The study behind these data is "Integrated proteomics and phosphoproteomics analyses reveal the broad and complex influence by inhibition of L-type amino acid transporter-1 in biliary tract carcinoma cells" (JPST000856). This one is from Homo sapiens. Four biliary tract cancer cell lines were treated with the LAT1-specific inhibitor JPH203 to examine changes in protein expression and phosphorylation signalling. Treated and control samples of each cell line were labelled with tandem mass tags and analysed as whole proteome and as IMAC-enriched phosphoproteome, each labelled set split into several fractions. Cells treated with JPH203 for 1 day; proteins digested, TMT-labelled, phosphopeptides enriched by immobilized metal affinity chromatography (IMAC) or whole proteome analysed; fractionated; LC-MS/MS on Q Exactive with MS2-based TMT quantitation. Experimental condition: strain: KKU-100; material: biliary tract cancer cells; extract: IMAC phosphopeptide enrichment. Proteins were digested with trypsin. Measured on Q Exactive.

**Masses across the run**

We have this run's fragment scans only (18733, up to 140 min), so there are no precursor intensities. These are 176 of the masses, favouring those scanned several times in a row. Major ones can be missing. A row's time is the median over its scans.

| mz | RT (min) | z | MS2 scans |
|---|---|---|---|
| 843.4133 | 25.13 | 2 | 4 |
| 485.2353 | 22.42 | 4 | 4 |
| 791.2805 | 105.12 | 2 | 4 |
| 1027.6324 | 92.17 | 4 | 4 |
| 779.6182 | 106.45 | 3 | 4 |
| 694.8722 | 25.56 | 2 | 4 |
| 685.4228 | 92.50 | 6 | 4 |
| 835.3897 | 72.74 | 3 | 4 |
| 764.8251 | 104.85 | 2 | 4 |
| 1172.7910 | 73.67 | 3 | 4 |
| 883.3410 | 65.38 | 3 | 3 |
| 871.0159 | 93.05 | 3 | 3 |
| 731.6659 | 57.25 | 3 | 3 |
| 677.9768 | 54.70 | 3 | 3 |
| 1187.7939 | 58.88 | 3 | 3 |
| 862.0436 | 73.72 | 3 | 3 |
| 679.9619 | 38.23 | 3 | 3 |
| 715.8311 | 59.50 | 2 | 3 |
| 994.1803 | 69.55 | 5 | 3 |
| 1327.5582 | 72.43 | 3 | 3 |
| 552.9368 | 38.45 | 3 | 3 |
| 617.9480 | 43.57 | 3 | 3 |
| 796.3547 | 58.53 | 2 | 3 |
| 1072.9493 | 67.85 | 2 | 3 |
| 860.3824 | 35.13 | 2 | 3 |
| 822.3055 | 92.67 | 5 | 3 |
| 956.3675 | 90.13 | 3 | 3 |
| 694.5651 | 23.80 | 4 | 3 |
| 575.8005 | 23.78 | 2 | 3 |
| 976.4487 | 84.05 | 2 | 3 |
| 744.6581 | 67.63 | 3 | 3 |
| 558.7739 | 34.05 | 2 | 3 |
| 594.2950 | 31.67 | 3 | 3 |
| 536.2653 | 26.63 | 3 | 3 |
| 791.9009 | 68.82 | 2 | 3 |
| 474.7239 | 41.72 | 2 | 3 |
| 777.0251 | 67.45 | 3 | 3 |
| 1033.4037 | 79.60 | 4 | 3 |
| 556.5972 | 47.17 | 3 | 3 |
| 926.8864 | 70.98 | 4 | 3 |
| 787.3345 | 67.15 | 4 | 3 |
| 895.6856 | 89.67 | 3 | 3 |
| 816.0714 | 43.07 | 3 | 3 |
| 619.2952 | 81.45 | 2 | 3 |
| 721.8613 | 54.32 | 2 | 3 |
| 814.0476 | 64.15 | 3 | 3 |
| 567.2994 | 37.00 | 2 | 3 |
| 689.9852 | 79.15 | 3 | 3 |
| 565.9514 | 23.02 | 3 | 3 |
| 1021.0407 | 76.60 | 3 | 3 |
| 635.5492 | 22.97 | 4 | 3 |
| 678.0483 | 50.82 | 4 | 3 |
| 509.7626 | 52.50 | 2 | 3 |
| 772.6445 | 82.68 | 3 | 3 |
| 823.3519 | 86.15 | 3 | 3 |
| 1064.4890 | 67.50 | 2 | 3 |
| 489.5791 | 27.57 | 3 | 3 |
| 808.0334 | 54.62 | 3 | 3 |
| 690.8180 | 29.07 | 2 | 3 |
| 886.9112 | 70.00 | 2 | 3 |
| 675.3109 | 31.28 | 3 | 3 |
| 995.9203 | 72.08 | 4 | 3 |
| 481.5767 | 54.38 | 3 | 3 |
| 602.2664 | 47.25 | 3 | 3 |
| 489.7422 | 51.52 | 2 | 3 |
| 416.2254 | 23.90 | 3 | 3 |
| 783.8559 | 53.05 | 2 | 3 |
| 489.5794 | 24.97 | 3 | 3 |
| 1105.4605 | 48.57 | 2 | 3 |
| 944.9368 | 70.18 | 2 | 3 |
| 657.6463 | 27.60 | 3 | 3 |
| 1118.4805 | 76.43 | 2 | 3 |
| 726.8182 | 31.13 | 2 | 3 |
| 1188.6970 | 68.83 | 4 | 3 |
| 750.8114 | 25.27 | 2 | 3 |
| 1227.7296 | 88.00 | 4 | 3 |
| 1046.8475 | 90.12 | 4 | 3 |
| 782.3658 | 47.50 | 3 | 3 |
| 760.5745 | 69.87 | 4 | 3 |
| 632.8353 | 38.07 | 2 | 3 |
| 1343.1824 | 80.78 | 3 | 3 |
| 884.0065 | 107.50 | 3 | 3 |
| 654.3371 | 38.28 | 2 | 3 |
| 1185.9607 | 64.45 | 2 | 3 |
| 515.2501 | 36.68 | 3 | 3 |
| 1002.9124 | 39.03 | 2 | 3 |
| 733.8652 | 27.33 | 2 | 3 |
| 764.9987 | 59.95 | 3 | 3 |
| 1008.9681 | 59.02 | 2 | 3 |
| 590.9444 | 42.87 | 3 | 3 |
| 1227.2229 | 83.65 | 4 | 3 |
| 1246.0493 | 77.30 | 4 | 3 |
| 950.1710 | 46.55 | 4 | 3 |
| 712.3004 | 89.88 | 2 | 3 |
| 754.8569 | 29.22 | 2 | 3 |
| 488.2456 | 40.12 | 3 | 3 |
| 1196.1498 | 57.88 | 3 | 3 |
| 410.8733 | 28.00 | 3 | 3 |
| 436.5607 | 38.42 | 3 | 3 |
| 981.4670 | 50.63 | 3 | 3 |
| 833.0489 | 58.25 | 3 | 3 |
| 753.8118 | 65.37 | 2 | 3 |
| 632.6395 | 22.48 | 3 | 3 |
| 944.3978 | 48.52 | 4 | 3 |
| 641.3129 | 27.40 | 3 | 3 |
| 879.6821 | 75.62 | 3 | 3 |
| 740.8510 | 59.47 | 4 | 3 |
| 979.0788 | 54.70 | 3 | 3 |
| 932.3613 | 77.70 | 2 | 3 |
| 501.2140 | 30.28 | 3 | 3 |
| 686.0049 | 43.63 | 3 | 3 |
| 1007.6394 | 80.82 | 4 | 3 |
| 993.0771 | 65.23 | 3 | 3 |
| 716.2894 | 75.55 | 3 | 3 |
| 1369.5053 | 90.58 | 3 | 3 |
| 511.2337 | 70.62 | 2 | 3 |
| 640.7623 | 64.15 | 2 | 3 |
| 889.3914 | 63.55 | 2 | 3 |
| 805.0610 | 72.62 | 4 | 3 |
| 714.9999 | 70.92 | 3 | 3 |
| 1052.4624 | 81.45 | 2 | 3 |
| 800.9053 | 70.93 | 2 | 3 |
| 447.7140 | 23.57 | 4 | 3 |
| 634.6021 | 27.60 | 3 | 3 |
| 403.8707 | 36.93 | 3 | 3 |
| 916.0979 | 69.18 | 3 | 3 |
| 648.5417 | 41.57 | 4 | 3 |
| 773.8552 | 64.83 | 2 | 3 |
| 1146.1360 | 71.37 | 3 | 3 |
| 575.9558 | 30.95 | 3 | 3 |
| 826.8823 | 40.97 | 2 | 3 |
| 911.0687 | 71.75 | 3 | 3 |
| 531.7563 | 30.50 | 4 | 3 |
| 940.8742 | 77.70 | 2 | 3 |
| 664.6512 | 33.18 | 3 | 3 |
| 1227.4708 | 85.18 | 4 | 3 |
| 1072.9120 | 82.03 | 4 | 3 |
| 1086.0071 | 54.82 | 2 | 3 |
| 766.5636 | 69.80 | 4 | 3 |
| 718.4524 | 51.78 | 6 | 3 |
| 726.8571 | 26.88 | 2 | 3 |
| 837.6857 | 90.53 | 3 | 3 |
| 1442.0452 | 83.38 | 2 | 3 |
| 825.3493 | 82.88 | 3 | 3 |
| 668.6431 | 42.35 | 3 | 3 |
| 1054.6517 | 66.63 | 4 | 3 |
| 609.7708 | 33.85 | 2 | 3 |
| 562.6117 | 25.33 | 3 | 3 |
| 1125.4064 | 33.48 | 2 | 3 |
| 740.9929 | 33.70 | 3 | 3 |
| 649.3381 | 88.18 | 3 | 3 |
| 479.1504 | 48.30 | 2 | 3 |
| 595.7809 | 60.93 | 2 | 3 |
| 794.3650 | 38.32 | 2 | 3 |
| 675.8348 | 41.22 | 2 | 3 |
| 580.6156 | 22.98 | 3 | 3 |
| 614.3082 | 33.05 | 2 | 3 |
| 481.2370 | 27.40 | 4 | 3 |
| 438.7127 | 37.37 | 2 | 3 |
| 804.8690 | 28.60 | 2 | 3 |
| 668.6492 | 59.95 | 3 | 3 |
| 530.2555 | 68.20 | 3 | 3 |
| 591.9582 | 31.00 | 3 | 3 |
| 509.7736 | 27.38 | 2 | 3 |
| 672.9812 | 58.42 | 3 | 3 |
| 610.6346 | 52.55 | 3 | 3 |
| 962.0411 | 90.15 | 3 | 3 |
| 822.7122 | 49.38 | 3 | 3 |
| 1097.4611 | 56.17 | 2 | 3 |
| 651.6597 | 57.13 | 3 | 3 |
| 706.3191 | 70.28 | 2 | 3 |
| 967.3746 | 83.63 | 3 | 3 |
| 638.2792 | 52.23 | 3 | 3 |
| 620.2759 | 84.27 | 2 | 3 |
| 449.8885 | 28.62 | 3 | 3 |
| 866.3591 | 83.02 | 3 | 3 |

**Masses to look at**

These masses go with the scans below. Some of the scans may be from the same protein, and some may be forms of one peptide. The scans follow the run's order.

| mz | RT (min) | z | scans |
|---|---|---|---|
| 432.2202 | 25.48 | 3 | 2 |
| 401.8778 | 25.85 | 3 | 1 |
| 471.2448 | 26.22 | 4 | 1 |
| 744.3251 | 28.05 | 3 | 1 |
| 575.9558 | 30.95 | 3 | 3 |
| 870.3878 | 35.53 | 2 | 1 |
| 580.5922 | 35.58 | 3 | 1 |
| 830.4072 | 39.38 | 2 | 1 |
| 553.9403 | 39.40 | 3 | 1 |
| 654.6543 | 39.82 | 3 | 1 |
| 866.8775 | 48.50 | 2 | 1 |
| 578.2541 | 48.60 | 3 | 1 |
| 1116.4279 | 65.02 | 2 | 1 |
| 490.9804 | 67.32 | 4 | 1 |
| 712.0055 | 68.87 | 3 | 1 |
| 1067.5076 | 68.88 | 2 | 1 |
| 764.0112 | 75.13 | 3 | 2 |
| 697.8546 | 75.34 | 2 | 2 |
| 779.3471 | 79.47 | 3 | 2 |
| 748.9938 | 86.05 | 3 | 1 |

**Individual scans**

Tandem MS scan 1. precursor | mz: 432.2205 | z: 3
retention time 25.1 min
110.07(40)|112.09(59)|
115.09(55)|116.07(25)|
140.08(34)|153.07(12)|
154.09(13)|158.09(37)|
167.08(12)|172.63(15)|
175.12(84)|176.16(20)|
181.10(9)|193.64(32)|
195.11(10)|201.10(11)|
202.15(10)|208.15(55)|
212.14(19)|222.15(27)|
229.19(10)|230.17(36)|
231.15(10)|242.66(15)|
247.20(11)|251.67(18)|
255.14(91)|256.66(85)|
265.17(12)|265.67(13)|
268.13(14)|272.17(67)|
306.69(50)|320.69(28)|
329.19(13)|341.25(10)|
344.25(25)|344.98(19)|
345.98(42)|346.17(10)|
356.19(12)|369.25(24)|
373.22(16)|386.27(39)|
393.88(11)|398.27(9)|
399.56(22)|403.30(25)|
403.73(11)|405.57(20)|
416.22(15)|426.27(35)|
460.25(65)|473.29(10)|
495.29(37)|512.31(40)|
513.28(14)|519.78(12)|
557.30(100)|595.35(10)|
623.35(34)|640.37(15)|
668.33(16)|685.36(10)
Sequence: [TMT6plex]-RGS[Phospho]QPSTPR
Conf.: confident, 99%
Close rivals: nothing close
Protein: RNA-binding E3 ubiquitin-protein ligase MEX3C (MEX3C, Q5U5Q3)
Fragment assignments: immonium R-NH3 at 112.09, y1-NH3+ at 158.09, y1+ at 175.12, b1++ at 193.64, b2++ at 222.15, tag ion at 230.17, y2-NH3+ at 255.14, b3-H3PO4++ at 256.66, y2+ at 272.17, b4-H3PO4++ at 320.69, y3-NH3+ at 356.19, y3+ at 373.22, b1+ at 386.27, p-H3PO4+++ at 399.56, b2-NH3+ at 426.27, y4+ at 460.25, b3-H3PO4+ at 512.31, y5+ at 557.30, b4-H3PO4+ at 640.37, y6-NH3+ at 668.33, y6+ at 685.36

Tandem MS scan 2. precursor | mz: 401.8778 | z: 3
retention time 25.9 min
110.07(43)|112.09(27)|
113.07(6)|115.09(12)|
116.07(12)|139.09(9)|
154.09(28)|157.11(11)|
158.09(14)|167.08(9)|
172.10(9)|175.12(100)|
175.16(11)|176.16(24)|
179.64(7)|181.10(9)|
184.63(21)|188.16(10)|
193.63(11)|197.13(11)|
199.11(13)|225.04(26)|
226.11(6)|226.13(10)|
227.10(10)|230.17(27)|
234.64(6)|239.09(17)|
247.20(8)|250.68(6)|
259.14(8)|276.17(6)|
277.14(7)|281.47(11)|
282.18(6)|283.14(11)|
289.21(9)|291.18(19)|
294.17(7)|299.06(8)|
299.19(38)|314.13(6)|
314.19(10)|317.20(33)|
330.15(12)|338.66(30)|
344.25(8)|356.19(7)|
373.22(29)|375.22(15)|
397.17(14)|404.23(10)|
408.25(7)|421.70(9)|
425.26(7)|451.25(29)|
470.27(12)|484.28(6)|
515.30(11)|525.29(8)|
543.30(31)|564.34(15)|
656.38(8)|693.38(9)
Sequence: [TMT6plex]-S[Phospho]PEIHRR
Conf.: confident, 99%
Close rivals: nothing close
Protein: Bcl-2-associated transcription factor 1 (BCLAF1, Q9NYF8) (or a close relative)
Fragment assignments: immonium H at 110.07, immonium R-NH3 at 112.09, y1-H2O+ at 157.11, y1-NH3+ at 158.09, y1+ at 175.12, y3-NH3++ at 226.13, tag ion at 230.17, y3++ at 234.64, y4++ at 291.18, y2-NH3+ at 314.19, b1+ at 397.17, y6++ at 404.23, y3-NH3+ at 451.25, b3-H3PO4+ at 525.29, y4-NH3+ at 564.34, y5-NH3+ at 693.38

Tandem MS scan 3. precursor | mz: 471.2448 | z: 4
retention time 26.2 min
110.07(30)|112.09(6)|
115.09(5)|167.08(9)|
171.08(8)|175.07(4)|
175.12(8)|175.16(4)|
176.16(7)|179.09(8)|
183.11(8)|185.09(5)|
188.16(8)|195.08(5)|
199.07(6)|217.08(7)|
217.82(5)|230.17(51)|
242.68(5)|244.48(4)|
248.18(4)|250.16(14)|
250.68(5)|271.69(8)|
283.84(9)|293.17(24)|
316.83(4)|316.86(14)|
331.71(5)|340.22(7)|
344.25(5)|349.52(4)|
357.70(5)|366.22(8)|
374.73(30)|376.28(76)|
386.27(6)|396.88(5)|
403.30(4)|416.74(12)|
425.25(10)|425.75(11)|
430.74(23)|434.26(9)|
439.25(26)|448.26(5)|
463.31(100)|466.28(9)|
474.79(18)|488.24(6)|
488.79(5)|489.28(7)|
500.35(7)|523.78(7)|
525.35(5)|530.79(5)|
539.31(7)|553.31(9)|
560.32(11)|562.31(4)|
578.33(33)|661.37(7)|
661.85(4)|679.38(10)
Sequence: [TMT6plex]-RRHS[Phospho]EVETDSK[TMT6plex]
Conf.: confident, 99%
Close rivals: nothing close
Protein: Cell growth-regulating nucleolar protein (LYAR, Q9NX58)
Fragment assignments: immonium H at 110.07, immonium R-NH3 at 112.09, internal-TD-H2O at 199.07, internal-TD at 217.08, tag ion at 230.17, b2++ at 271.69, b3-NH3++ at 331.71, b3++ at 340.22, b4-H3PO4++ at 374.73, y1+ at 376.28, b1+ at 386.27, b5-H3PO4++ at 439.25, y2+ at 463.31, b5++ at 488.24, b6-H3PO4++ at 488.79, b2-NH3+ at 525.35, b7-H3PO4++ at 553.31, y3-H2O+ at 560.32, y3+ at 578.33, y4-H2O+ at 661.37, y4+ at 679.38

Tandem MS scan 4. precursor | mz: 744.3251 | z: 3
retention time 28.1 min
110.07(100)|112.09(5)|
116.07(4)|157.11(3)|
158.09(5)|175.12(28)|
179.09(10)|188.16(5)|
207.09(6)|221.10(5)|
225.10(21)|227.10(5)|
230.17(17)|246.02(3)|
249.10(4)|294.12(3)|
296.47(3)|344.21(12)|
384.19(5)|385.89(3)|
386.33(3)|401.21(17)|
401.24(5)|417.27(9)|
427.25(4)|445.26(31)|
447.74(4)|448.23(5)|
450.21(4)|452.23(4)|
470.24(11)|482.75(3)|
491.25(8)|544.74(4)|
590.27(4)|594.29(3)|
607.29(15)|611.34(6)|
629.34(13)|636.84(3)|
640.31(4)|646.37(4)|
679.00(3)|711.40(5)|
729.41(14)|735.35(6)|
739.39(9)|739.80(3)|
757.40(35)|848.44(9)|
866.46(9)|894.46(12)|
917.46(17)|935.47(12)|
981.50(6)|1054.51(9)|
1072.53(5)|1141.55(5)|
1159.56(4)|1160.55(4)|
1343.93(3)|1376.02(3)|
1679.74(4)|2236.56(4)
Sequence: [TMT6plex]-NTPSQHSHS[Phospho]IQHS[Phospho]PER
Conf.: tentative, 60%
Close rivals: [TMT6plex]-NTPSQHS[Phospho]HSIQHS[Phospho]PER, tentative, 40%
Positional isomers that this scan does not fully resolve.
Protein: Bcl-2-associated transcription factor 1 (BCLAF1, Q9NYF8)
Fragment assignments for the leading candidate: immonium H at 110.07, immonium R-NH3 at 112.09, y1-H2O+ at 157.11, y1-NH3+ at 158.09, y1+ at 175.12, internal-HS-H2O at 207.09, internal-HS at 225.10, internal-PE at 227.10, tag ion at 230.17, b1+ at 344.21, y3-NH3+ at 384.19, y3+ at 401.21, a2+ at 417.27, b2-H2O+ at 427.25, b2+ at 445.26, b6++ at 447.74, internal-PSQH at 450.21, y4-H3PO4+ at 470.24, b7++ at 491.25, b9-H3PO4++ at 594.29, y5-H3PO4+ at 607.29, b4-H2O+ at 611.34, b4+ at 629.34, a5+ at 729.41, y6-H3PO4+ at 735.35, b5-H2O+ at 739.39, b5+ at 757.40, y7-H3PO4+ at 848.44, b6+ at 894.46, b7+ at 981.50

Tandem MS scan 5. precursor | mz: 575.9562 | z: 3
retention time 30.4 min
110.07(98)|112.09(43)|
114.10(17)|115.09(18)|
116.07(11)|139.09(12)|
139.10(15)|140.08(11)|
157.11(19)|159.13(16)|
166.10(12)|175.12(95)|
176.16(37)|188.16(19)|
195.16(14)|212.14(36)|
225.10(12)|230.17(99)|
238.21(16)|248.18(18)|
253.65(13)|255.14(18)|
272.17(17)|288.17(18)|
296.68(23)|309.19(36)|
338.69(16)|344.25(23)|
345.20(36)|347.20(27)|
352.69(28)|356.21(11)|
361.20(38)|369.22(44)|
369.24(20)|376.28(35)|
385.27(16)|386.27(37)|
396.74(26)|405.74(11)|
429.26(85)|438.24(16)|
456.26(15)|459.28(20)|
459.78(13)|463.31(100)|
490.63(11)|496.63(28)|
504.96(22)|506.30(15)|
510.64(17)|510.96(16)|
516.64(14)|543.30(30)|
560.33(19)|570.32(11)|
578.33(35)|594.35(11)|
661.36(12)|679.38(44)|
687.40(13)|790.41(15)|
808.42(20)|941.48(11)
Relative to scan 3, this peptide measures about 156.10 Da lighter. Shared peaks include scan 3's b1+, y1+, y2+, y3+ and y4+.
Sequence: [TMT6plex]-RHS[Phospho]EVETDSK[TMT6plex]
Conf.: confident, 99%
Close rivals: nothing close
Protein: Cell growth-regulating nucleolar protein (LYAR, Q9NX58)
Fragment assignments: immonium H at 110.07, immonium R-NH3 at 112.09, tag ion at 230.17, b2-NH3++ at 253.65, b3-H3PO4++ at 296.68, b4-H3PO4++ at 361.20, y1+ at 376.28, b1+ at 386.27, y2+ at 463.31, b2-NH3+ at 506.30, p-H3PO4+++ at 543.30, y3-H2O+ at 560.33, y3+ at 578.33, y4+ at 679.38, y5-H2O+ at 790.41, y5+ at 808.42

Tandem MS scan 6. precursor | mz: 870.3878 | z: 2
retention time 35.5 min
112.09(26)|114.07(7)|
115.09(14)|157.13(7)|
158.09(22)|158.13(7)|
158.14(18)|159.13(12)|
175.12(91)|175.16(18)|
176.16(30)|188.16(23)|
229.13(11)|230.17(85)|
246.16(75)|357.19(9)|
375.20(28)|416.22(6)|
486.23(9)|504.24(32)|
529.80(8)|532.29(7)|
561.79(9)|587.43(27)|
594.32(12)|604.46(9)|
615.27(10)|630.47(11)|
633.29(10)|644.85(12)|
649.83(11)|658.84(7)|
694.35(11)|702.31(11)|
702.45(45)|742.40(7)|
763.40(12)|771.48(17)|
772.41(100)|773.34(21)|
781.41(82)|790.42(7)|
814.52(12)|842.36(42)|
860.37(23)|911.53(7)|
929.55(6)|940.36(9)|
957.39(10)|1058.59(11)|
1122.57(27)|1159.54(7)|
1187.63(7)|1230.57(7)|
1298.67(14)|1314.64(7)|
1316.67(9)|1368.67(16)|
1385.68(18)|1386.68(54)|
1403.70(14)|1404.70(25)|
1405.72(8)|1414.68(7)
Sequence: [TMT6plex]-K[TMT6plex]DS[Phospho]AS[Phospho]EEEAR
Conf.: confident, 99%
Close rivals: nothing close
Protein: Cell growth-regulating nucleolar protein (LYAR, Q9NX58)
Fragment assignments: immonium R-NH3 at 112.09, y1-NH3+ at 158.09, y1+ at 175.12, y2-NH3+ at 229.13, tag ion at 230.17, y2+ at 246.16, y3-H2O+ at 357.19, y3+ at 375.20, y4-H2O+ at 486.23, y4+ at 504.24, b1+ at 587.43, y5-H2O+ at 615.27, y5+ at 633.29, y6-H3PO4+ at 702.31, b2+ at 702.45, b3-H3PO4+ at 771.48, y7-H3PO4+ at 773.34

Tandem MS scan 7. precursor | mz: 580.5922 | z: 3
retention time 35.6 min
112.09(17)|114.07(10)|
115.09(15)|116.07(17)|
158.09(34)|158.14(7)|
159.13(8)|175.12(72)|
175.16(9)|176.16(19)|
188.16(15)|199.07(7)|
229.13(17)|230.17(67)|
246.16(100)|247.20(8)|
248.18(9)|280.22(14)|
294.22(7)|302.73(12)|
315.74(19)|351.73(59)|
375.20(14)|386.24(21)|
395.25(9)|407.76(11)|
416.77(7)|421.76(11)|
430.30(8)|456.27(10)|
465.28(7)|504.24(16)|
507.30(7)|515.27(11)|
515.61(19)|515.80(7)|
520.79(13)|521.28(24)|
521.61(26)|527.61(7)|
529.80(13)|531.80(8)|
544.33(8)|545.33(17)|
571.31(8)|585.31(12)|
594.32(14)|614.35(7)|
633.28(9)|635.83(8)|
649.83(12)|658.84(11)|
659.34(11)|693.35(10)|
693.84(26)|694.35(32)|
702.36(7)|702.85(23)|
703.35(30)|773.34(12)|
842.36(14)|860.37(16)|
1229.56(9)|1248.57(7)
The same neutral mass as scan 6, in a different charge state and at about the same time. Shared peaks include scan 6's y1+, y2+, y3+, y4+ and y5+.
Sequence: [TMT6plex]-K[TMT6plex]DS[Phospho]AS[Phospho]EEEAR
Conf.: confident, 99%
Close rivals: nothing close
Protein: Cell growth-regulating nucleolar protein (LYAR, Q9NX58)
Fragment assignments: immonium R-NH3 at 112.09, y1-NH3+ at 158.09, y1+ at 175.12, y2-NH3+ at 229.13, tag ion at 230.17, y2+ at 246.16, b1++ at 294.22, b2++ at 351.73, y3+ at 375.20, b3-H3PO4++ at 386.24, b4-H3PO4++ at 421.76, y4+ at 504.24, y5+ at 633.28, y7-H3PO4+ at 773.34

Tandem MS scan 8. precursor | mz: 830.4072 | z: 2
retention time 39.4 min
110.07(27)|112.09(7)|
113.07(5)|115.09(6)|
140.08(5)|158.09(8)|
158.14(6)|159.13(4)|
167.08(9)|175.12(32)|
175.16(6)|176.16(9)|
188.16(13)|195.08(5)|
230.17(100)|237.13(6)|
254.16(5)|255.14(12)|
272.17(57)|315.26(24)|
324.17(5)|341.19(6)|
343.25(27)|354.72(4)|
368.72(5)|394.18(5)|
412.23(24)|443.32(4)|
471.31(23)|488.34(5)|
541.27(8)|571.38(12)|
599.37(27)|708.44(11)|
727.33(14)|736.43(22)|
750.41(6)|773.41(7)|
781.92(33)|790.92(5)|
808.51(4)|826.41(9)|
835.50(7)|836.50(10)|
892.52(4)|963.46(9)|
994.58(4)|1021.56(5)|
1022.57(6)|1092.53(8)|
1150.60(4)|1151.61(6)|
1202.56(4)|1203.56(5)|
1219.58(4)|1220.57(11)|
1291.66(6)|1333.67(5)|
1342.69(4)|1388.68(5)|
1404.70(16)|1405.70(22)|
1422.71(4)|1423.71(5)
Sequence: [TMT6plex]-IQQHVGEEAS[Phospho]PR
Conf.: confident, 99%
Close rivals: nothing close
Protein: Rho guanine nucleotide exchange factor 40 (ARHGEF40, Q8TER5)
Fragment assignments: immonium H at 110.07, immonium R-NH3 at 112.09, y1-NH3+ at 158.09, y1+ at 175.12, tag ion at 230.17, internal-HV at 237.13, y2-H2O+ at 254.16, y2-NH3+ at 255.14, y2+ at 272.17, a1+ at 315.26, y3-H3PO4+ at 341.19, b1+ at 343.25, internal-QQH at 394.18, y4-H3PO4+ at 412.23, a2+ at 443.32, b2+ at 471.31, y5-H3PO4+ at 541.27, a3+ at 571.38, b3+ at 599.37, a4+ at 708.44, y7-H3PO4+ at 727.33, b4+ at 736.43, y8-H3PO4+ at 826.41, b5+ at 835.50, b6+ at 892.52, y9-H3PO4+ at 963.46, b7+ at 1021.56, b7+ isotope at 1022.57, b8+ at 1150.60, y11-H3PO4+ at 1219.58

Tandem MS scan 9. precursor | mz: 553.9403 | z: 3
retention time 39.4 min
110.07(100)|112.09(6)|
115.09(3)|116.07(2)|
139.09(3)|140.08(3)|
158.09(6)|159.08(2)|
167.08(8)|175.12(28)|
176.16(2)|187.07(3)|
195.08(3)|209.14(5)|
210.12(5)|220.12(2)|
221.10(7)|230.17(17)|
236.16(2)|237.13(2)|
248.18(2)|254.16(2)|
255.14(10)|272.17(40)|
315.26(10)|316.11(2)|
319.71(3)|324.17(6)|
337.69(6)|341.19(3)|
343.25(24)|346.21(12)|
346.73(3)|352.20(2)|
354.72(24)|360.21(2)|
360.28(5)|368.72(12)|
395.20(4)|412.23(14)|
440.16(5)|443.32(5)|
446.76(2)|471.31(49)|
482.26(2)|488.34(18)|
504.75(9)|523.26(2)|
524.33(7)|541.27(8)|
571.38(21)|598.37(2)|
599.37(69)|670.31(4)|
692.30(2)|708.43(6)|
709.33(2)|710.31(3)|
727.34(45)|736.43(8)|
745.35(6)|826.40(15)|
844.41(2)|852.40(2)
Same neutral mass as scan 8, at another charge and at about the same time. Shared peaks include scan 8's b1+, b2+, b3+, b4+, y1+ and y2+.
Sequence: [TMT6plex]-IQQHVGEEAS[Phospho]PR
Conf.: confident, 99%
Close rivals: nothing close
Protein: Rho guanine nucleotide exchange factor 40 (ARHGEF40, Q8TER5)
Fragment assignments: immonium H at 110.07, immonium R-NH3 at 112.09, y1-NH3+ at 158.09, internal-GE-CO at 159.08, y1+ at 175.12, internal-GE at 187.07, internal-HV-CO at 209.14, tag ion at 230.17, internal-HV at 237.13, y2-H2O+ at 254.16, y2-NH3+ at 255.14, y2+ at 272.17, a1+ at 315.26, internal-GEE at 316.11, y3-H3PO4+ at 341.19, b1+ at 343.25, b4-NH3++ at 360.21, b4++ at 368.72, y4-H3PO4+ at 412.23, a2+ at 443.32, b6++ at 446.76, b2+ at 471.31, y5-H3PO4+ at 541.27, a3+ at 571.38, b3+ at 599.37, y6-H3PO4+ at 670.31, a4+ at 708.43, y7-H3PO4+ at 727.34, b4+ at 736.43, y8-H3PO4+ at 826.40

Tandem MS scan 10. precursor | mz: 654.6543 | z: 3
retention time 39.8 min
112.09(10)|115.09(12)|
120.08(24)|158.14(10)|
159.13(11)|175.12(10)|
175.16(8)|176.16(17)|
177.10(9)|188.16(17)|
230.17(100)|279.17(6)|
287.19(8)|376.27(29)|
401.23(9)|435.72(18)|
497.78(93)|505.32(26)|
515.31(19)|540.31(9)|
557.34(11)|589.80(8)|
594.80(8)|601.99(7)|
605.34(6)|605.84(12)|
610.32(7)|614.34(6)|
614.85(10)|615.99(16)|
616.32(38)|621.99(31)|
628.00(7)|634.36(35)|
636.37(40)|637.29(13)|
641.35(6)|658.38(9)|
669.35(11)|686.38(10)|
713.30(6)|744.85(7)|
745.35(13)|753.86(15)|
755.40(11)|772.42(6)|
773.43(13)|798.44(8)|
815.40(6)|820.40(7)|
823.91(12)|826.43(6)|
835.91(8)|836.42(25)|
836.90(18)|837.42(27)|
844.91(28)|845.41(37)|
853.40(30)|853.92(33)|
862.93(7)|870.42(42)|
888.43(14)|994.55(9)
Sequence: [TMT6plex]-GNRES[Phospho]DGFREEK[TMT6plex]
Conf.: confident, 99%
Close rivals: nothing close
Protein: Bcl-2-associated transcription factor 1 (BCLAF1, Q9NYF8)
Fragment assignments: immonium R-NH3 at 112.09, immonium F at 120.08, tag ion at 230.17, b3++ at 279.17, b1+ at 287.19, y1+ at 376.27, b2+ at 401.23, b6-H3PO4++ at 435.72, y6++ at 497.78, y2+ at 505.32, b3-NH3+ at 540.31, b3+ at 557.34, y8-H3PO4++ at 589.80, p-H3PO4+++ at 621.99, y3+ at 634.36, a4+ at 658.38, b4-NH3+ at 669.35, b4+ at 686.38, b11-H3PO4++ at 744.85, b5-H3PO4+ at 755.40, y4-NH3+ at 773.43, b6-H3PO4+ at 870.42, y6+ at 994.55

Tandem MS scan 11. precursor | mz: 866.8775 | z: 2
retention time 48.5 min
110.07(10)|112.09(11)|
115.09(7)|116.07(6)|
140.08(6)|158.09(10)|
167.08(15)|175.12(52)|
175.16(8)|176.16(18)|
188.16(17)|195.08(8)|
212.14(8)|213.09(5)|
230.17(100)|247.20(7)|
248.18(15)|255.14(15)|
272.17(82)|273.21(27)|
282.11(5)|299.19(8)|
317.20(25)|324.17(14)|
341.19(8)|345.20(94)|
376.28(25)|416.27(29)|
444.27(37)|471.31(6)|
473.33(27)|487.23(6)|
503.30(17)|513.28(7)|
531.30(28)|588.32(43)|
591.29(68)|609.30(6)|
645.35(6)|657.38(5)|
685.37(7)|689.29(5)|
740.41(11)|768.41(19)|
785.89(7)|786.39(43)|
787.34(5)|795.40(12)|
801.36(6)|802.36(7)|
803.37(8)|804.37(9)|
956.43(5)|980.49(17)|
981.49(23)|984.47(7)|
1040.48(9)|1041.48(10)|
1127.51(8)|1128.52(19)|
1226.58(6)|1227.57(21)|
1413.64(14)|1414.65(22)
Sequence: [TMT6plex]-DVSGPM[Oxidation]PDSYS[Phospho]PR
Conf.: fairly confident, 95%
Close rivals: nothing close
Protein: Valine--tRNA ligase (VARS1, P26640)
Fragment assignments: immonium R-NH3 at 112.09, y1-NH3+ at 158.09, y1+ at 175.12, internal-PD at 213.09, tag ion at 230.17, y2-NH3+ at 255.14, y2+ at 272.17, a1+ at 317.20, y3-H3PO4+ at 341.19, b1+ at 345.20, a2+ at 416.27, b2+ at 444.27, a3+ at 503.30, b3-H2O+ at 513.28, b3+ at 531.30, b4+ at 588.32, y5-H3PO4+ at 591.29, a5+ at 657.38, b5+ at 685.37, b6-CH4SO+ at 768.41, y7-H3PO4+ at 803.37, b8-CH4SO+ at 980.49

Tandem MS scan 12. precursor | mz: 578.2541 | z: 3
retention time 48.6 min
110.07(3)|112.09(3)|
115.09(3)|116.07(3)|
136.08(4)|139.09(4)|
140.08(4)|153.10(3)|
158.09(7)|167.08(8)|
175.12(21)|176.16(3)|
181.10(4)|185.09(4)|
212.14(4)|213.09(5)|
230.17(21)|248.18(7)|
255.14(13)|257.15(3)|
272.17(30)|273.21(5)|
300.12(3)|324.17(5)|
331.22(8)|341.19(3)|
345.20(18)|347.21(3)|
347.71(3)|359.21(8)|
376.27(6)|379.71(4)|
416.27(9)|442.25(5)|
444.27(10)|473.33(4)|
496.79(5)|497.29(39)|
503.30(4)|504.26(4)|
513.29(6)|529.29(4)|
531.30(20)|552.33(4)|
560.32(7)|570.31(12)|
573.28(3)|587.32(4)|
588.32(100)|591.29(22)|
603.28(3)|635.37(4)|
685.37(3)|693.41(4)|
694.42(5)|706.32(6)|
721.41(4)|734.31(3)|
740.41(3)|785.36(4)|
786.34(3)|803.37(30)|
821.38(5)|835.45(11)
Same neutral mass as scan 11, in a different charge state and at about the same time. Shared peaks include scan 11's b1+, b2+, b3+, b4+, b5+, y1+ and y2+.
Sequence: [TMT6plex]-DVSGPM[Oxidation]PDSYS[Phospho]PR
Conf.: fairly confident, 95%
Close rivals: nothing close
Protein: Valine--tRNA ligase (VARS1, P26640)
Fragment assignments: immonium R-NH3 at 112.09, immonium Y at 136.08, y1-NH3+ at 158.09, y1+ at 175.12, internal-PD-CO at 185.09, internal-PD at 213.09, tag ion at 230.17, y2-NH3+ at 255.14, y2+ at 272.17, internal-PDS at 300.12, y3-H3PO4+ at 341.19, b1+ at 345.20, a2+ at 416.27, b2+ at 444.27, a3+ at 503.30, y4-H3PO4+ at 504.26, b3-H2O+ at 513.29, b3+ at 531.30, a4+ at 560.32, b4-H2O+ at 570.31, b4+ at 588.32, y5-H3PO4+ at 591.29, b5+ at 685.37, y6-H3PO4+ at 706.32, y7-H3PO4+ at 803.37

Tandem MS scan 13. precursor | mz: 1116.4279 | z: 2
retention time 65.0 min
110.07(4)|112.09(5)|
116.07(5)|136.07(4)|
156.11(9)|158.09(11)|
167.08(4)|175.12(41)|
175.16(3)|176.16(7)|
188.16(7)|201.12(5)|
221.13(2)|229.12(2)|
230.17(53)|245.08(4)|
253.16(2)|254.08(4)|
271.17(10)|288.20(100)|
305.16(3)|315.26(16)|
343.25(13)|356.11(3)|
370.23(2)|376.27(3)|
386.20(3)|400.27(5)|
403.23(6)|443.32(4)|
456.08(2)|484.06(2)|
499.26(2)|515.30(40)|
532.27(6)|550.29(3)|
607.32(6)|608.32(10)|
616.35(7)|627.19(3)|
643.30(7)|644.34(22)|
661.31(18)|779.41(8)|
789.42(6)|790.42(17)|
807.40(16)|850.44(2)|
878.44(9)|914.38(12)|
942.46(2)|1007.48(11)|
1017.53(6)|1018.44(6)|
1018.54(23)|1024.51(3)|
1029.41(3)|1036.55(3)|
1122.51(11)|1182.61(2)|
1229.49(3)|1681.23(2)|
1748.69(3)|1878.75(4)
Sequence: [TMT6plex]-IGDEYAEDS[Phospho]S[Phospho]DEEDIR
Conf.: confident, 99%
Close rivals: nothing close
Protein: Ribosome biogenesis protein BOP1 (BOP1, Q14137)
Fragment assignments: immonium R-NH3 at 112.09, immonium Y at 136.07, y1-NH3+ at 158.09, y1+ at 175.12, internal-DI-CO at 201.12, internal-DI at 229.12, tag ion at 230.17, internal-DE at 245.08, y2-NH3+ at 271.17, y2+ at 288.20, a1+ at 315.26, b1+ at 343.25, y3-NH3+ at 386.20, b2+ at 400.27, y3+ at 403.23, b3+ at 515.30, y4+ at 532.27, a4+ at 616.35, y5-H2O+ at 643.30, b4+ at 644.34, y5+ at 661.31, a5+ at 779.41, b5+ at 807.40, a6+ at 850.44, b6+ at 878.44, b7+ at 1007.48, b8+ at 1122.51

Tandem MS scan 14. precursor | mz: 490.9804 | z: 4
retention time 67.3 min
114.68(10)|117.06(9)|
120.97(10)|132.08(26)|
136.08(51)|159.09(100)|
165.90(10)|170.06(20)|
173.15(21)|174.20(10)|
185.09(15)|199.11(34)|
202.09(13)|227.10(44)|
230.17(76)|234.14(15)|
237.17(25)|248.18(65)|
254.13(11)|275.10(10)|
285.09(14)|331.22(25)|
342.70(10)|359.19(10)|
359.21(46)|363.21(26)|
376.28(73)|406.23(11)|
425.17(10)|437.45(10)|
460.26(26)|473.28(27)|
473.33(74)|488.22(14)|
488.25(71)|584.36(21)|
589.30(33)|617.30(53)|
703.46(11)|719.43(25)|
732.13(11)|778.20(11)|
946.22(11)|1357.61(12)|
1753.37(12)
Sequence: [TMT6plex]-EEEWDPEYT[Phospho]PK[TMT6plex]
Conf.: fairly confident, 95%
Close rivals: nothing close
Protein: Bcl-2-associated transcription factor 1 (BCLAF1, Q9NYF8) (or a close relative)
Fragment assignments: immonium Y at 136.08, immonium W at 159.09, internal-PE-CO at 199.11, internal-PE at 227.10, tag ion at 230.17, y2++ at 237.17, a1+ at 331.22, b1+ at 359.21, y1+ at 376.28, a2+ at 460.26, y2+ at 473.33, b2+ at 488.25, a3+ at 589.30, b3+ at 617.30, y4-H3PO4+ at 719.43

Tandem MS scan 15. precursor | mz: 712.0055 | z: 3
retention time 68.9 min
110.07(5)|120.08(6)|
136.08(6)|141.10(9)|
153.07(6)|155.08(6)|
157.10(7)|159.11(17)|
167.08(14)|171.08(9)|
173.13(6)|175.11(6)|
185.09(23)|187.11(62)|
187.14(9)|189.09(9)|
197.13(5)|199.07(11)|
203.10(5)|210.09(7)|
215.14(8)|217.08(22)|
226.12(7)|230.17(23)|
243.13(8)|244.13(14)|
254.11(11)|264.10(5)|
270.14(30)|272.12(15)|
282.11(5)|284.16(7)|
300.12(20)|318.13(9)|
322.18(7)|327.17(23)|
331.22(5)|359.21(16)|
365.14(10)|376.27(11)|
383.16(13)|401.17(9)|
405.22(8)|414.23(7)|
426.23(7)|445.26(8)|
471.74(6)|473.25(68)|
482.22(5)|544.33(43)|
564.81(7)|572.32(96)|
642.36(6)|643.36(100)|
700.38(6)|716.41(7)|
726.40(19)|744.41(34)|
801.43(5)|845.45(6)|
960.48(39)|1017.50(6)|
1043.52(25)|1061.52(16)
Sequence: [TMT6plex]-ENVATTDTLESTTVGTS[Phospho]V
Conf.: tentative, 60%
Close rivals: [TMT6plex]-ENVATTDTLES[Phospho]TTVGTSV, doubtful, 15%; [TMT6plex]-ENVATTDTLESTT[Phospho]VGTSV, doubtful, 10%; [TMT6plex]-ENVATTDTLEST[Phospho]TVGTSV, doubtful, 10%
Positional isomers that this scan does not fully resolve.
Protein: Lysine--tRNA ligase (KARS1, Q15046)
Fragment assignments for the leading candidate: internal-VG at 157.10, internal-ST-H2O at 171.08, internal-TT-CO at 175.11, internal-TT-H2O at 185.09, y2-H3PO4+ at 187.11, internal-TL-CO at 187.14, internal-ST at 189.09, internal-TL-H2O at 197.13, internal-TD-H2O at 199.07, internal-TT at 203.10, internal-TL at 215.14, internal-TD at 217.08, tag ion at 230.17, internal-LE at 243.13, internal-TTD-H2O at 300.12, internal-TTD at 318.13, a1+ at 331.22, b1+ at 359.21, a2+ at 445.26, b2+ at 473.25, a3+ at 544.33, b3+ at 572.32, b4+ at 643.36, a5+ at 716.41, b5-H2O+ at 726.40, b5+ at 744.41, b6+ at 845.45, b7+ at 960.48, b8-H2O+ at 1043.52, b8+ at 1061.52

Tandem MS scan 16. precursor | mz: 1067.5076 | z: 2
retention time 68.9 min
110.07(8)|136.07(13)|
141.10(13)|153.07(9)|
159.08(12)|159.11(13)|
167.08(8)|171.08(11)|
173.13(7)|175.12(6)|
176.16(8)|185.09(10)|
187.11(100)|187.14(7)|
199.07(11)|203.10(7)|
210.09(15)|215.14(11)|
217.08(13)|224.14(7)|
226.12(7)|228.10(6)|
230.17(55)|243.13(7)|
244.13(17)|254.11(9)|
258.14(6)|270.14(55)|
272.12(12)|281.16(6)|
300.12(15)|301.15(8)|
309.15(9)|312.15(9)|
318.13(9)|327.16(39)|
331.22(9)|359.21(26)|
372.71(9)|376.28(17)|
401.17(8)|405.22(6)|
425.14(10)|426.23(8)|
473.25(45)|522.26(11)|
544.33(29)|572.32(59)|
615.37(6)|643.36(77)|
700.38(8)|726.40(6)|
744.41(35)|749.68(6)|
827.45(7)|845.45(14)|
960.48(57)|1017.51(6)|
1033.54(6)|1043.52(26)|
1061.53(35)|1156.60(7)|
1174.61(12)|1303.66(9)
Sequence: [TMT6plex]-ENVATTDTLESTTVGTS[Phospho]V
Conf.: leaning, 70%
Close rivals: [TMT6plex]-ENVATTDTLES[Phospho]TTVGTSV, doubtful, 10%; [TMT6plex]-ENVATTDTLESTT[Phospho]VGTSV, doubtful, 5%; [TMT6plex]-ENVATTDTLEST[Phospho]TVGTSV, doubtful, 5%
Positional isomers that this scan does not fully resolve.
Protein: Lysine--tRNA ligase (KARS1, Q15046)
Fragment assignments for the leading candidate: internal-GT at 159.08, internal-TT-H2O at 185.09, y2-H3PO4+ at 187.11, internal-TL-CO at 187.14, internal-TD-H2O at 199.07, internal-TT at 203.10, internal-TL at 215.14, internal-TD at 217.08, tag ion at 230.17, internal-LE at 243.13, internal-TVG at 258.14, internal-TTD-H2O at 300.12, internal-TTD at 318.13, a1+ at 331.22, b1+ at 359.21, y4-H2O+ at 425.14, b2+ at 473.25, a3+ at 544.33, b3+ at 572.32, a4+ at 615.37, b4+ at 643.36, b5-H2O+ at 726.40, b5+ at 744.41, b6-H2O+ at 827.45, b6+ at 845.45, b7+ at 960.48, b8-H2O+ at 1043.52, b8+ at 1061.53, b9-H2O+ at 1156.60, b9+ at 1174.61, b10+ at 1303.66

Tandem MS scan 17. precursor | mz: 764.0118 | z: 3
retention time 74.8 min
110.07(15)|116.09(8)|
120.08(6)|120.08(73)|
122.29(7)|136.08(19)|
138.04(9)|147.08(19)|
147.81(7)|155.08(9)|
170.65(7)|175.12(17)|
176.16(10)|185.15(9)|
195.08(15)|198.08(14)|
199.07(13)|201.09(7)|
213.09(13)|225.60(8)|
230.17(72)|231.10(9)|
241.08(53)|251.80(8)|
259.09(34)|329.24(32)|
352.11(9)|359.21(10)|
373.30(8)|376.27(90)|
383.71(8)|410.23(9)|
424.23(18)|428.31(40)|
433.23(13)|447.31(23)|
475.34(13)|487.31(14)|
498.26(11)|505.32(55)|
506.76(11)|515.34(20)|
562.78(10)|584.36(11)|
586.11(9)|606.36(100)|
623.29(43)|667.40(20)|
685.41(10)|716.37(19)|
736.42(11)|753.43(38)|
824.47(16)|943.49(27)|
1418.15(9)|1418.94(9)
Sequence: [TMT6plex]-VVSS[Phospho]TS[Phospho]EEEEAFTEK[TMT6plex]
Conf.: tentative, 60%
Close rivals: [TMT6plex]-VVSST[Phospho]S[Phospho]EEEEAFTEK[TMT6plex], doubtful, 25%; [TMT6plex]-VVSS[Phospho]T[Phospho]SEEEEAFTEK[TMT6plex], doubtful, 10%
Positional isomers that this scan does not fully resolve.
Protein: Oxidation resistance protein 1 (OXR1, Q8N573)
Fragment assignments for the leading candidate: immonium F at 120.08, internal-EA at 201.09, internal-TE-H2O at 213.09, tag ion at 230.17, internal-TE at 231.10, internal-EE-H2O at 241.08, internal-EE at 259.09, b1+ at 329.24, y1+ at 376.27, b2+ at 428.31, y2-H2O+ at 487.31, y2+ at 505.32, b3+ at 515.34, b4-H3PO4+ at 584.36, y3+ at 606.36, b5-H3PO4+ at 685.41, y4+ at 753.43, y5+ at 824.47

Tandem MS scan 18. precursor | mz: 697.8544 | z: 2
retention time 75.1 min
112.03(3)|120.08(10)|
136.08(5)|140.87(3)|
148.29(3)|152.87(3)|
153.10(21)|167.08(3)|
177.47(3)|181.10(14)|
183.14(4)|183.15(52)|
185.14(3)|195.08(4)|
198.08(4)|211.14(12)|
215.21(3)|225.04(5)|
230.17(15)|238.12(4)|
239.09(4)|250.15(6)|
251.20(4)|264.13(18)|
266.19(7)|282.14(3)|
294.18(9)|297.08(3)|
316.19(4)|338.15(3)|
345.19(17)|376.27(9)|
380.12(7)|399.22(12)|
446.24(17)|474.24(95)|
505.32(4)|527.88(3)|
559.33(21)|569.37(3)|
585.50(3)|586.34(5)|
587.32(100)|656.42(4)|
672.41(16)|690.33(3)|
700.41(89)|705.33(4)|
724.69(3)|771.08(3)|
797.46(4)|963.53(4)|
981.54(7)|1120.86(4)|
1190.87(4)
Sequence: [TMT6plex]-DEILPTT[Phospho]PIS
Conf.: fairly confident, 95%
Close rivals: nothing close
Protein: Small ribosomal subunit protein uS3 (RPS3, P23396)
Fragment assignments: internal-LP-CO at 183.15, internal-LP at 211.14, tag ion at 230.17, y3+ at 316.19, b1+ at 345.19, internal-PTT[Phospho] at 380.12, y4-H3PO4+ at 399.22, a2+ at 446.24, b2+ at 474.24, a3+ at 559.33, b3+ at 587.32, a4+ at 672.41, b4+ at 700.41, b5+ at 797.46, b7-H3PO4+ at 981.54

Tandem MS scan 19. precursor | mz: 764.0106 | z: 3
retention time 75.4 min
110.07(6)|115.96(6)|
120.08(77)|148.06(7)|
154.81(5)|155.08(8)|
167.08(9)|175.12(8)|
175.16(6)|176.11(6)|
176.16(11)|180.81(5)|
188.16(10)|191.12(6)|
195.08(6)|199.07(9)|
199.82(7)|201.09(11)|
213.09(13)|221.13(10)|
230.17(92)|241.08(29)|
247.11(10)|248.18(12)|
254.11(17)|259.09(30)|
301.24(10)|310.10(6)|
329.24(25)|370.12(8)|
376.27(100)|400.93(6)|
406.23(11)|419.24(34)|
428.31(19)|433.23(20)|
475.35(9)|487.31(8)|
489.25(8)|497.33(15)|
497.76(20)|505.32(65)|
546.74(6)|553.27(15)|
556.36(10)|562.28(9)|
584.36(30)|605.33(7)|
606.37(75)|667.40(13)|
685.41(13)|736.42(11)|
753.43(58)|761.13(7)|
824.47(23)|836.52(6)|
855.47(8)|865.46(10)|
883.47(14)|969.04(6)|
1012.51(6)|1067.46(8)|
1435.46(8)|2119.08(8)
Sequence: [TMT6plex]-VVS[Phospho]STS[Phospho]EEEEAFTEK[TMT6plex]
Conf.: leaning, 75%
Close rivals: [TMT6plex]-VVSS[Phospho]TS[Phospho]EEEEAFTEK[TMT6plex], doubtful, 15%; [TMT6plex]-VVSST[Phospho]S[Phospho]EEEEAFTEK[TMT6plex], doubtful, 5%
Positional isomers that this scan does not fully resolve.
Protein: Oxidation resistance protein 1 (OXR1, Q8N573)
Fragment assignments for the leading candidate: immonium F at 120.08, internal-EA at 201.09, tag ion at 230.17, internal-EE-H2O at 241.08, internal-EE at 259.09, a1+ at 301.24, b1+ at 329.24, y1+ at 376.27, b2+ at 428.31, y2-H2O+ at 487.31, b3-H3PO4+ at 497.33, y2+ at 505.32, b4-H3PO4+ at 584.36, y3+ at 606.37, b5-H3PO4+ at 685.41, y4+ at 753.43, y5+ at 824.47

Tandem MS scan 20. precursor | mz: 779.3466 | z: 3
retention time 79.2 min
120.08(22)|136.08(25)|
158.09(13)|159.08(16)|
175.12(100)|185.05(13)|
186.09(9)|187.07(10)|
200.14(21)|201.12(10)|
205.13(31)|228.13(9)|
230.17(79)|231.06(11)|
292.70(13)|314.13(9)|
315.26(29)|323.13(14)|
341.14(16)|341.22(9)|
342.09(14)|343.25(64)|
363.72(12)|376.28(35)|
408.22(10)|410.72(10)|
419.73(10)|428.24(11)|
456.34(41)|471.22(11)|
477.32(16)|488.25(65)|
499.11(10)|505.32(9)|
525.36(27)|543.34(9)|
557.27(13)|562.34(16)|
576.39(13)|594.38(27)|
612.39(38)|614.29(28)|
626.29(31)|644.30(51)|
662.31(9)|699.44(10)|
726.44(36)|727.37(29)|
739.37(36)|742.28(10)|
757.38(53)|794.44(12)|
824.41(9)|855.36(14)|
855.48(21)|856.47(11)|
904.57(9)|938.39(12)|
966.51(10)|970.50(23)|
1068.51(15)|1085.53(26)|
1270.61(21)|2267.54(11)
Sequence: [TMT6plex]-LLS[Phospho]SNEDDANILSS[Phospho]PTDR
Conf.: leaning, 70%
Close rivals: [TMT6plex]-LLSS[Phospho]NEDDANILSS[Phospho]PTDR, doubtful, 25%
Positional isomers that this scan does not fully resolve.
Protein: Mediator of RNA polymerase II transcription subunit 24 (MED24, O75448)
Fragment assignments for the leading candidate: y1-NH3+ at 158.09, internal-DA-CO at 159.08, y1+ at 175.12, internal-AN at 186.09, internal-DA at 187.07, internal-NI-CO at 200.14, internal-LS at 201.12, internal-NI at 228.13, tag ion at 230.17, internal-DD at 231.06, internal-PTD at 314.13, a1+ at 315.26, internal-NIL at 341.22, b1+ at 343.25, b2+ at 456.34, y4-NH3+ at 471.22, y4+ at 488.25, b3-H3PO4+ at 525.36, y5-H3PO4+ at 557.27, b4-H3PO4+ at 612.39, y6-H3PO4+ at 644.30, b5-H3PO4+ at 726.44, y6+ at 742.28, y7-H3PO4+ at 757.38, b5+ at 824.41, y7+ at 855.36, b6-H3PO4+ at 855.48, b7-H3PO4+ at 970.50, b8-H3PO4+ at 1085.53, b10-H3PO4+ at 1270.61

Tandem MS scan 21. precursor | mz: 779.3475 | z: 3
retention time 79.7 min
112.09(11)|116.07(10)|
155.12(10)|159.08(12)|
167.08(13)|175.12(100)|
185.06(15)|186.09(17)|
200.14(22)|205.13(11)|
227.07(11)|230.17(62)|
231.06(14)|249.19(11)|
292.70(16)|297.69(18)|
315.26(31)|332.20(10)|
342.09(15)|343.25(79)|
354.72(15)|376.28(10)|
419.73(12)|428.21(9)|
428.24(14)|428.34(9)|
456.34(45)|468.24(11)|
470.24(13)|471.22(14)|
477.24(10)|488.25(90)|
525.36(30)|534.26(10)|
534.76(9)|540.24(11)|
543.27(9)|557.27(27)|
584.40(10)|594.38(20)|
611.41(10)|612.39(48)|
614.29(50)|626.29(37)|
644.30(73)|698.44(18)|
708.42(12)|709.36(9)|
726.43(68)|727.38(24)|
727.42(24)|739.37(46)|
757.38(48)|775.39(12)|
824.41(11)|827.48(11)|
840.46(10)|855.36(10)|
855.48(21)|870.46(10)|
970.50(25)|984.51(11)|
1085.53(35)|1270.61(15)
Sequence: [TMT6plex]-LLS[Phospho]SNEDDANILSS[Phospho]PTDR
Conf.: leaning, 70%
Close rivals: [TMT6plex]-LLSS[Phospho]NEDDANILSS[Phospho]PTDR, doubtful, 25%
Positional isomers that this scan does not fully resolve.
Protein: Mediator of RNA polymerase II transcription subunit 24 (MED24, O75448)
Fragment assignments for the leading candidate: immonium R-NH3 at 112.09, y1+ at 175.12, internal-AN at 186.09, tag ion at 230.17, internal-DD at 231.06, a1+ at 315.26, b1+ at 343.25, a2+ at 428.34, b2+ at 456.34, y4-H2O+ at 470.24, y4-NH3+ at 471.22, y4+ at 488.25, b3-H3PO4+ at 525.36, y5-H3PO4+ at 557.27, b4-H3PO4+ at 612.39, y6-H3PO4+ at 644.30, b5-H3PO4+ at 726.43, y7-H3PO4+ at 757.38, b5+ at 824.41, y7+ at 855.36, b6-H3PO4+ at 855.48, y8-H3PO4+ at 870.46, b7-H3PO4+ at 970.50, y9-H3PO4+ at 984.51, b8-H3PO4+ at 1085.53, b10-H3PO4+ at 1270.61

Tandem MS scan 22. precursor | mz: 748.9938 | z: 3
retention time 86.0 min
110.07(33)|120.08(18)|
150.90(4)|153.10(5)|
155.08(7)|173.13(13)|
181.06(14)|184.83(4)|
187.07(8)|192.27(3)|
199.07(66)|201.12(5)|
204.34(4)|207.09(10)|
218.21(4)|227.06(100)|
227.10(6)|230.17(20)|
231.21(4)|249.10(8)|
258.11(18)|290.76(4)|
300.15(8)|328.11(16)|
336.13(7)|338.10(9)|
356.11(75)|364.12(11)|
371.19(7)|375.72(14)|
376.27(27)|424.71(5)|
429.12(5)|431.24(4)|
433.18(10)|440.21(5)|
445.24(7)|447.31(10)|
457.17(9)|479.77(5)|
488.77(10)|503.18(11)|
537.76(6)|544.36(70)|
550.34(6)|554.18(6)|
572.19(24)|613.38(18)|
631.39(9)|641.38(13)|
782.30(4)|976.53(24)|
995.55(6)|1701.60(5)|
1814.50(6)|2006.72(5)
Sequence: [Acetyl]-S[Phospho]DEFSLADALPEHS[Phospho]PAK[TMT6plex]
Conf.: confident, 98%
Close rivals: nothing close
Protein: MAPK-interacting and spindle-stabilizing protein-like (MAPK1IP1L, Q8NDC0)
Fragment assignments: immonium H at 110.07, immonium F at 120.08, internal-SL-CO at 173.13, internal-AD at 187.07, internal-SL at 201.12, b2-H3PO4+ at 227.06, internal-PE at 227.10, tag ion at 230.17, internal-ADA at 258.11, internal-LAD at 300.15, b3-H3PO4+ at 356.11, internal-LADA at 371.19, y5-H3PO4++ at 375.72, y1+ at 376.27, y5++ at 424.71, y2+ at 447.31, y7-H3PO4++ at 488.77, b4-H3PO4+ at 503.18, y7++ at 537.76, y3+ at 544.36, y4-H3PO4+ at 613.38, y7-H3PO4+ at 976.53, b14+ at 1701.60

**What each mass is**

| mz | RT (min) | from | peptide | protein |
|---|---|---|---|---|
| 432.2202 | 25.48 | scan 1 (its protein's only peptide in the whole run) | [TMT6plex]-RGS[Phospho]QPSTPR | MEX3C (rests on one peptide) |
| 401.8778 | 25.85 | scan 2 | [TMT6plex]-S[Phospho]PEIHRR | BCLAF1 (or a close relative) |
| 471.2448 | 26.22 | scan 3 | [TMT6plex]-RRHS[Phospho]EVETDSK[TMT6plex] | LYAR |
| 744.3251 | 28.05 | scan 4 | [TMT6plex]-NTPSQHSHS[Phospho]IQHS[Phospho]PER (site uncertain) | BCLAF1 |
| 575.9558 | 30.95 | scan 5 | [TMT6plex]-RHS[Phospho]EVETDSK[TMT6plex] | LYAR |
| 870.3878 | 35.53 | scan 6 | [TMT6plex]-K[TMT6plex]DS[Phospho]AS[Phospho]EEEAR | LYAR |
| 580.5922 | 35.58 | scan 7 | [TMT6plex]-K[TMT6plex]DS[Phospho]AS[Phospho]EEEAR | LYAR |
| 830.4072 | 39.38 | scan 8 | [TMT6plex]-IQQHVGEEAS[Phospho]PR | ARHGEF40 |
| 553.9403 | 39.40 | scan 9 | [TMT6plex]-IQQHVGEEAS[Phospho]PR | ARHGEF40 |
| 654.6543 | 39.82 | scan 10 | [TMT6plex]-GNRES[Phospho]DGFREEK[TMT6plex] | BCLAF1 |
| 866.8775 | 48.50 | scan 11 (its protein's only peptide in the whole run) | [TMT6plex]-DVSGPM[Oxidation]PDSYS[Phospho]PR | VARS1 (rests on one peptide) |
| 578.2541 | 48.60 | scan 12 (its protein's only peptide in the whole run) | [TMT6plex]-DVSGPM[Oxidation]PDSYS[Phospho]PR | VARS1 (rests on one peptide) |
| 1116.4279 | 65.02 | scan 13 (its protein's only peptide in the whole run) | [TMT6plex]-IGDEYAEDS[Phospho]S[Phospho]DEEDIR | BOP1 (rests on one peptide) |
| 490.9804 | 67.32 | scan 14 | [TMT6plex]-EEEWDPEYT[Phospho]PK[TMT6plex] | BCLAF1 (or a close relative) |
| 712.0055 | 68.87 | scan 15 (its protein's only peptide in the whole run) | [TMT6plex]-ENVATTDTLESTTVGTS[Phospho]V (site uncertain) | KARS1 (rests on one peptide) |
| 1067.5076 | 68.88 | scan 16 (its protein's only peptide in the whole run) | [TMT6plex]-ENVATTDTLESTTVGTS[Phospho]V (site uncertain) | KARS1 (rests on one peptide) |
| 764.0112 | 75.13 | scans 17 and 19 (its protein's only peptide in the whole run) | [TMT6plex]-VVS[Phospho]STS[Phospho]EEEEAFTEK[TMT6plex] (site uncertain) | OXR1 (rests on one peptide) |
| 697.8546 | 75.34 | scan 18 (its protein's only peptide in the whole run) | [TMT6plex]-DEILPTT[Phospho]PIS | RPS3 (rests on one peptide) |
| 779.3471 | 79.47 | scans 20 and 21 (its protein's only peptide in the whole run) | [TMT6plex]-LLS[Phospho]SNEDDANILSS[Phospho]PTDR (site uncertain) | MED24 (rests on one peptide) |
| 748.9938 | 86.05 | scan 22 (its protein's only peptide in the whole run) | [Acetyl]-S[Phospho]DEFSLADALPEHS[Phospho]PAK[TMT6plex] | MAPK1IP1L (rests on one peptide) |

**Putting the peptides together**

- Scans 2, 4, 10 and 14: 4 peptides of Bcl-2-associated transcription factor 1 (BCLAF1, Q9NYF8). These scans cover residues 256-271, 446-457, 648-654 and 832-842 of its 920 residues. 2 of the peptides could also come from a close relative.
- Scans 3, 5, 6 and 7: 3 peptides of Cell growth-regulating nucleolar protein (LYAR, Q9NX58). These scans cover residues 256-265 and 273-283 of its 379 residues.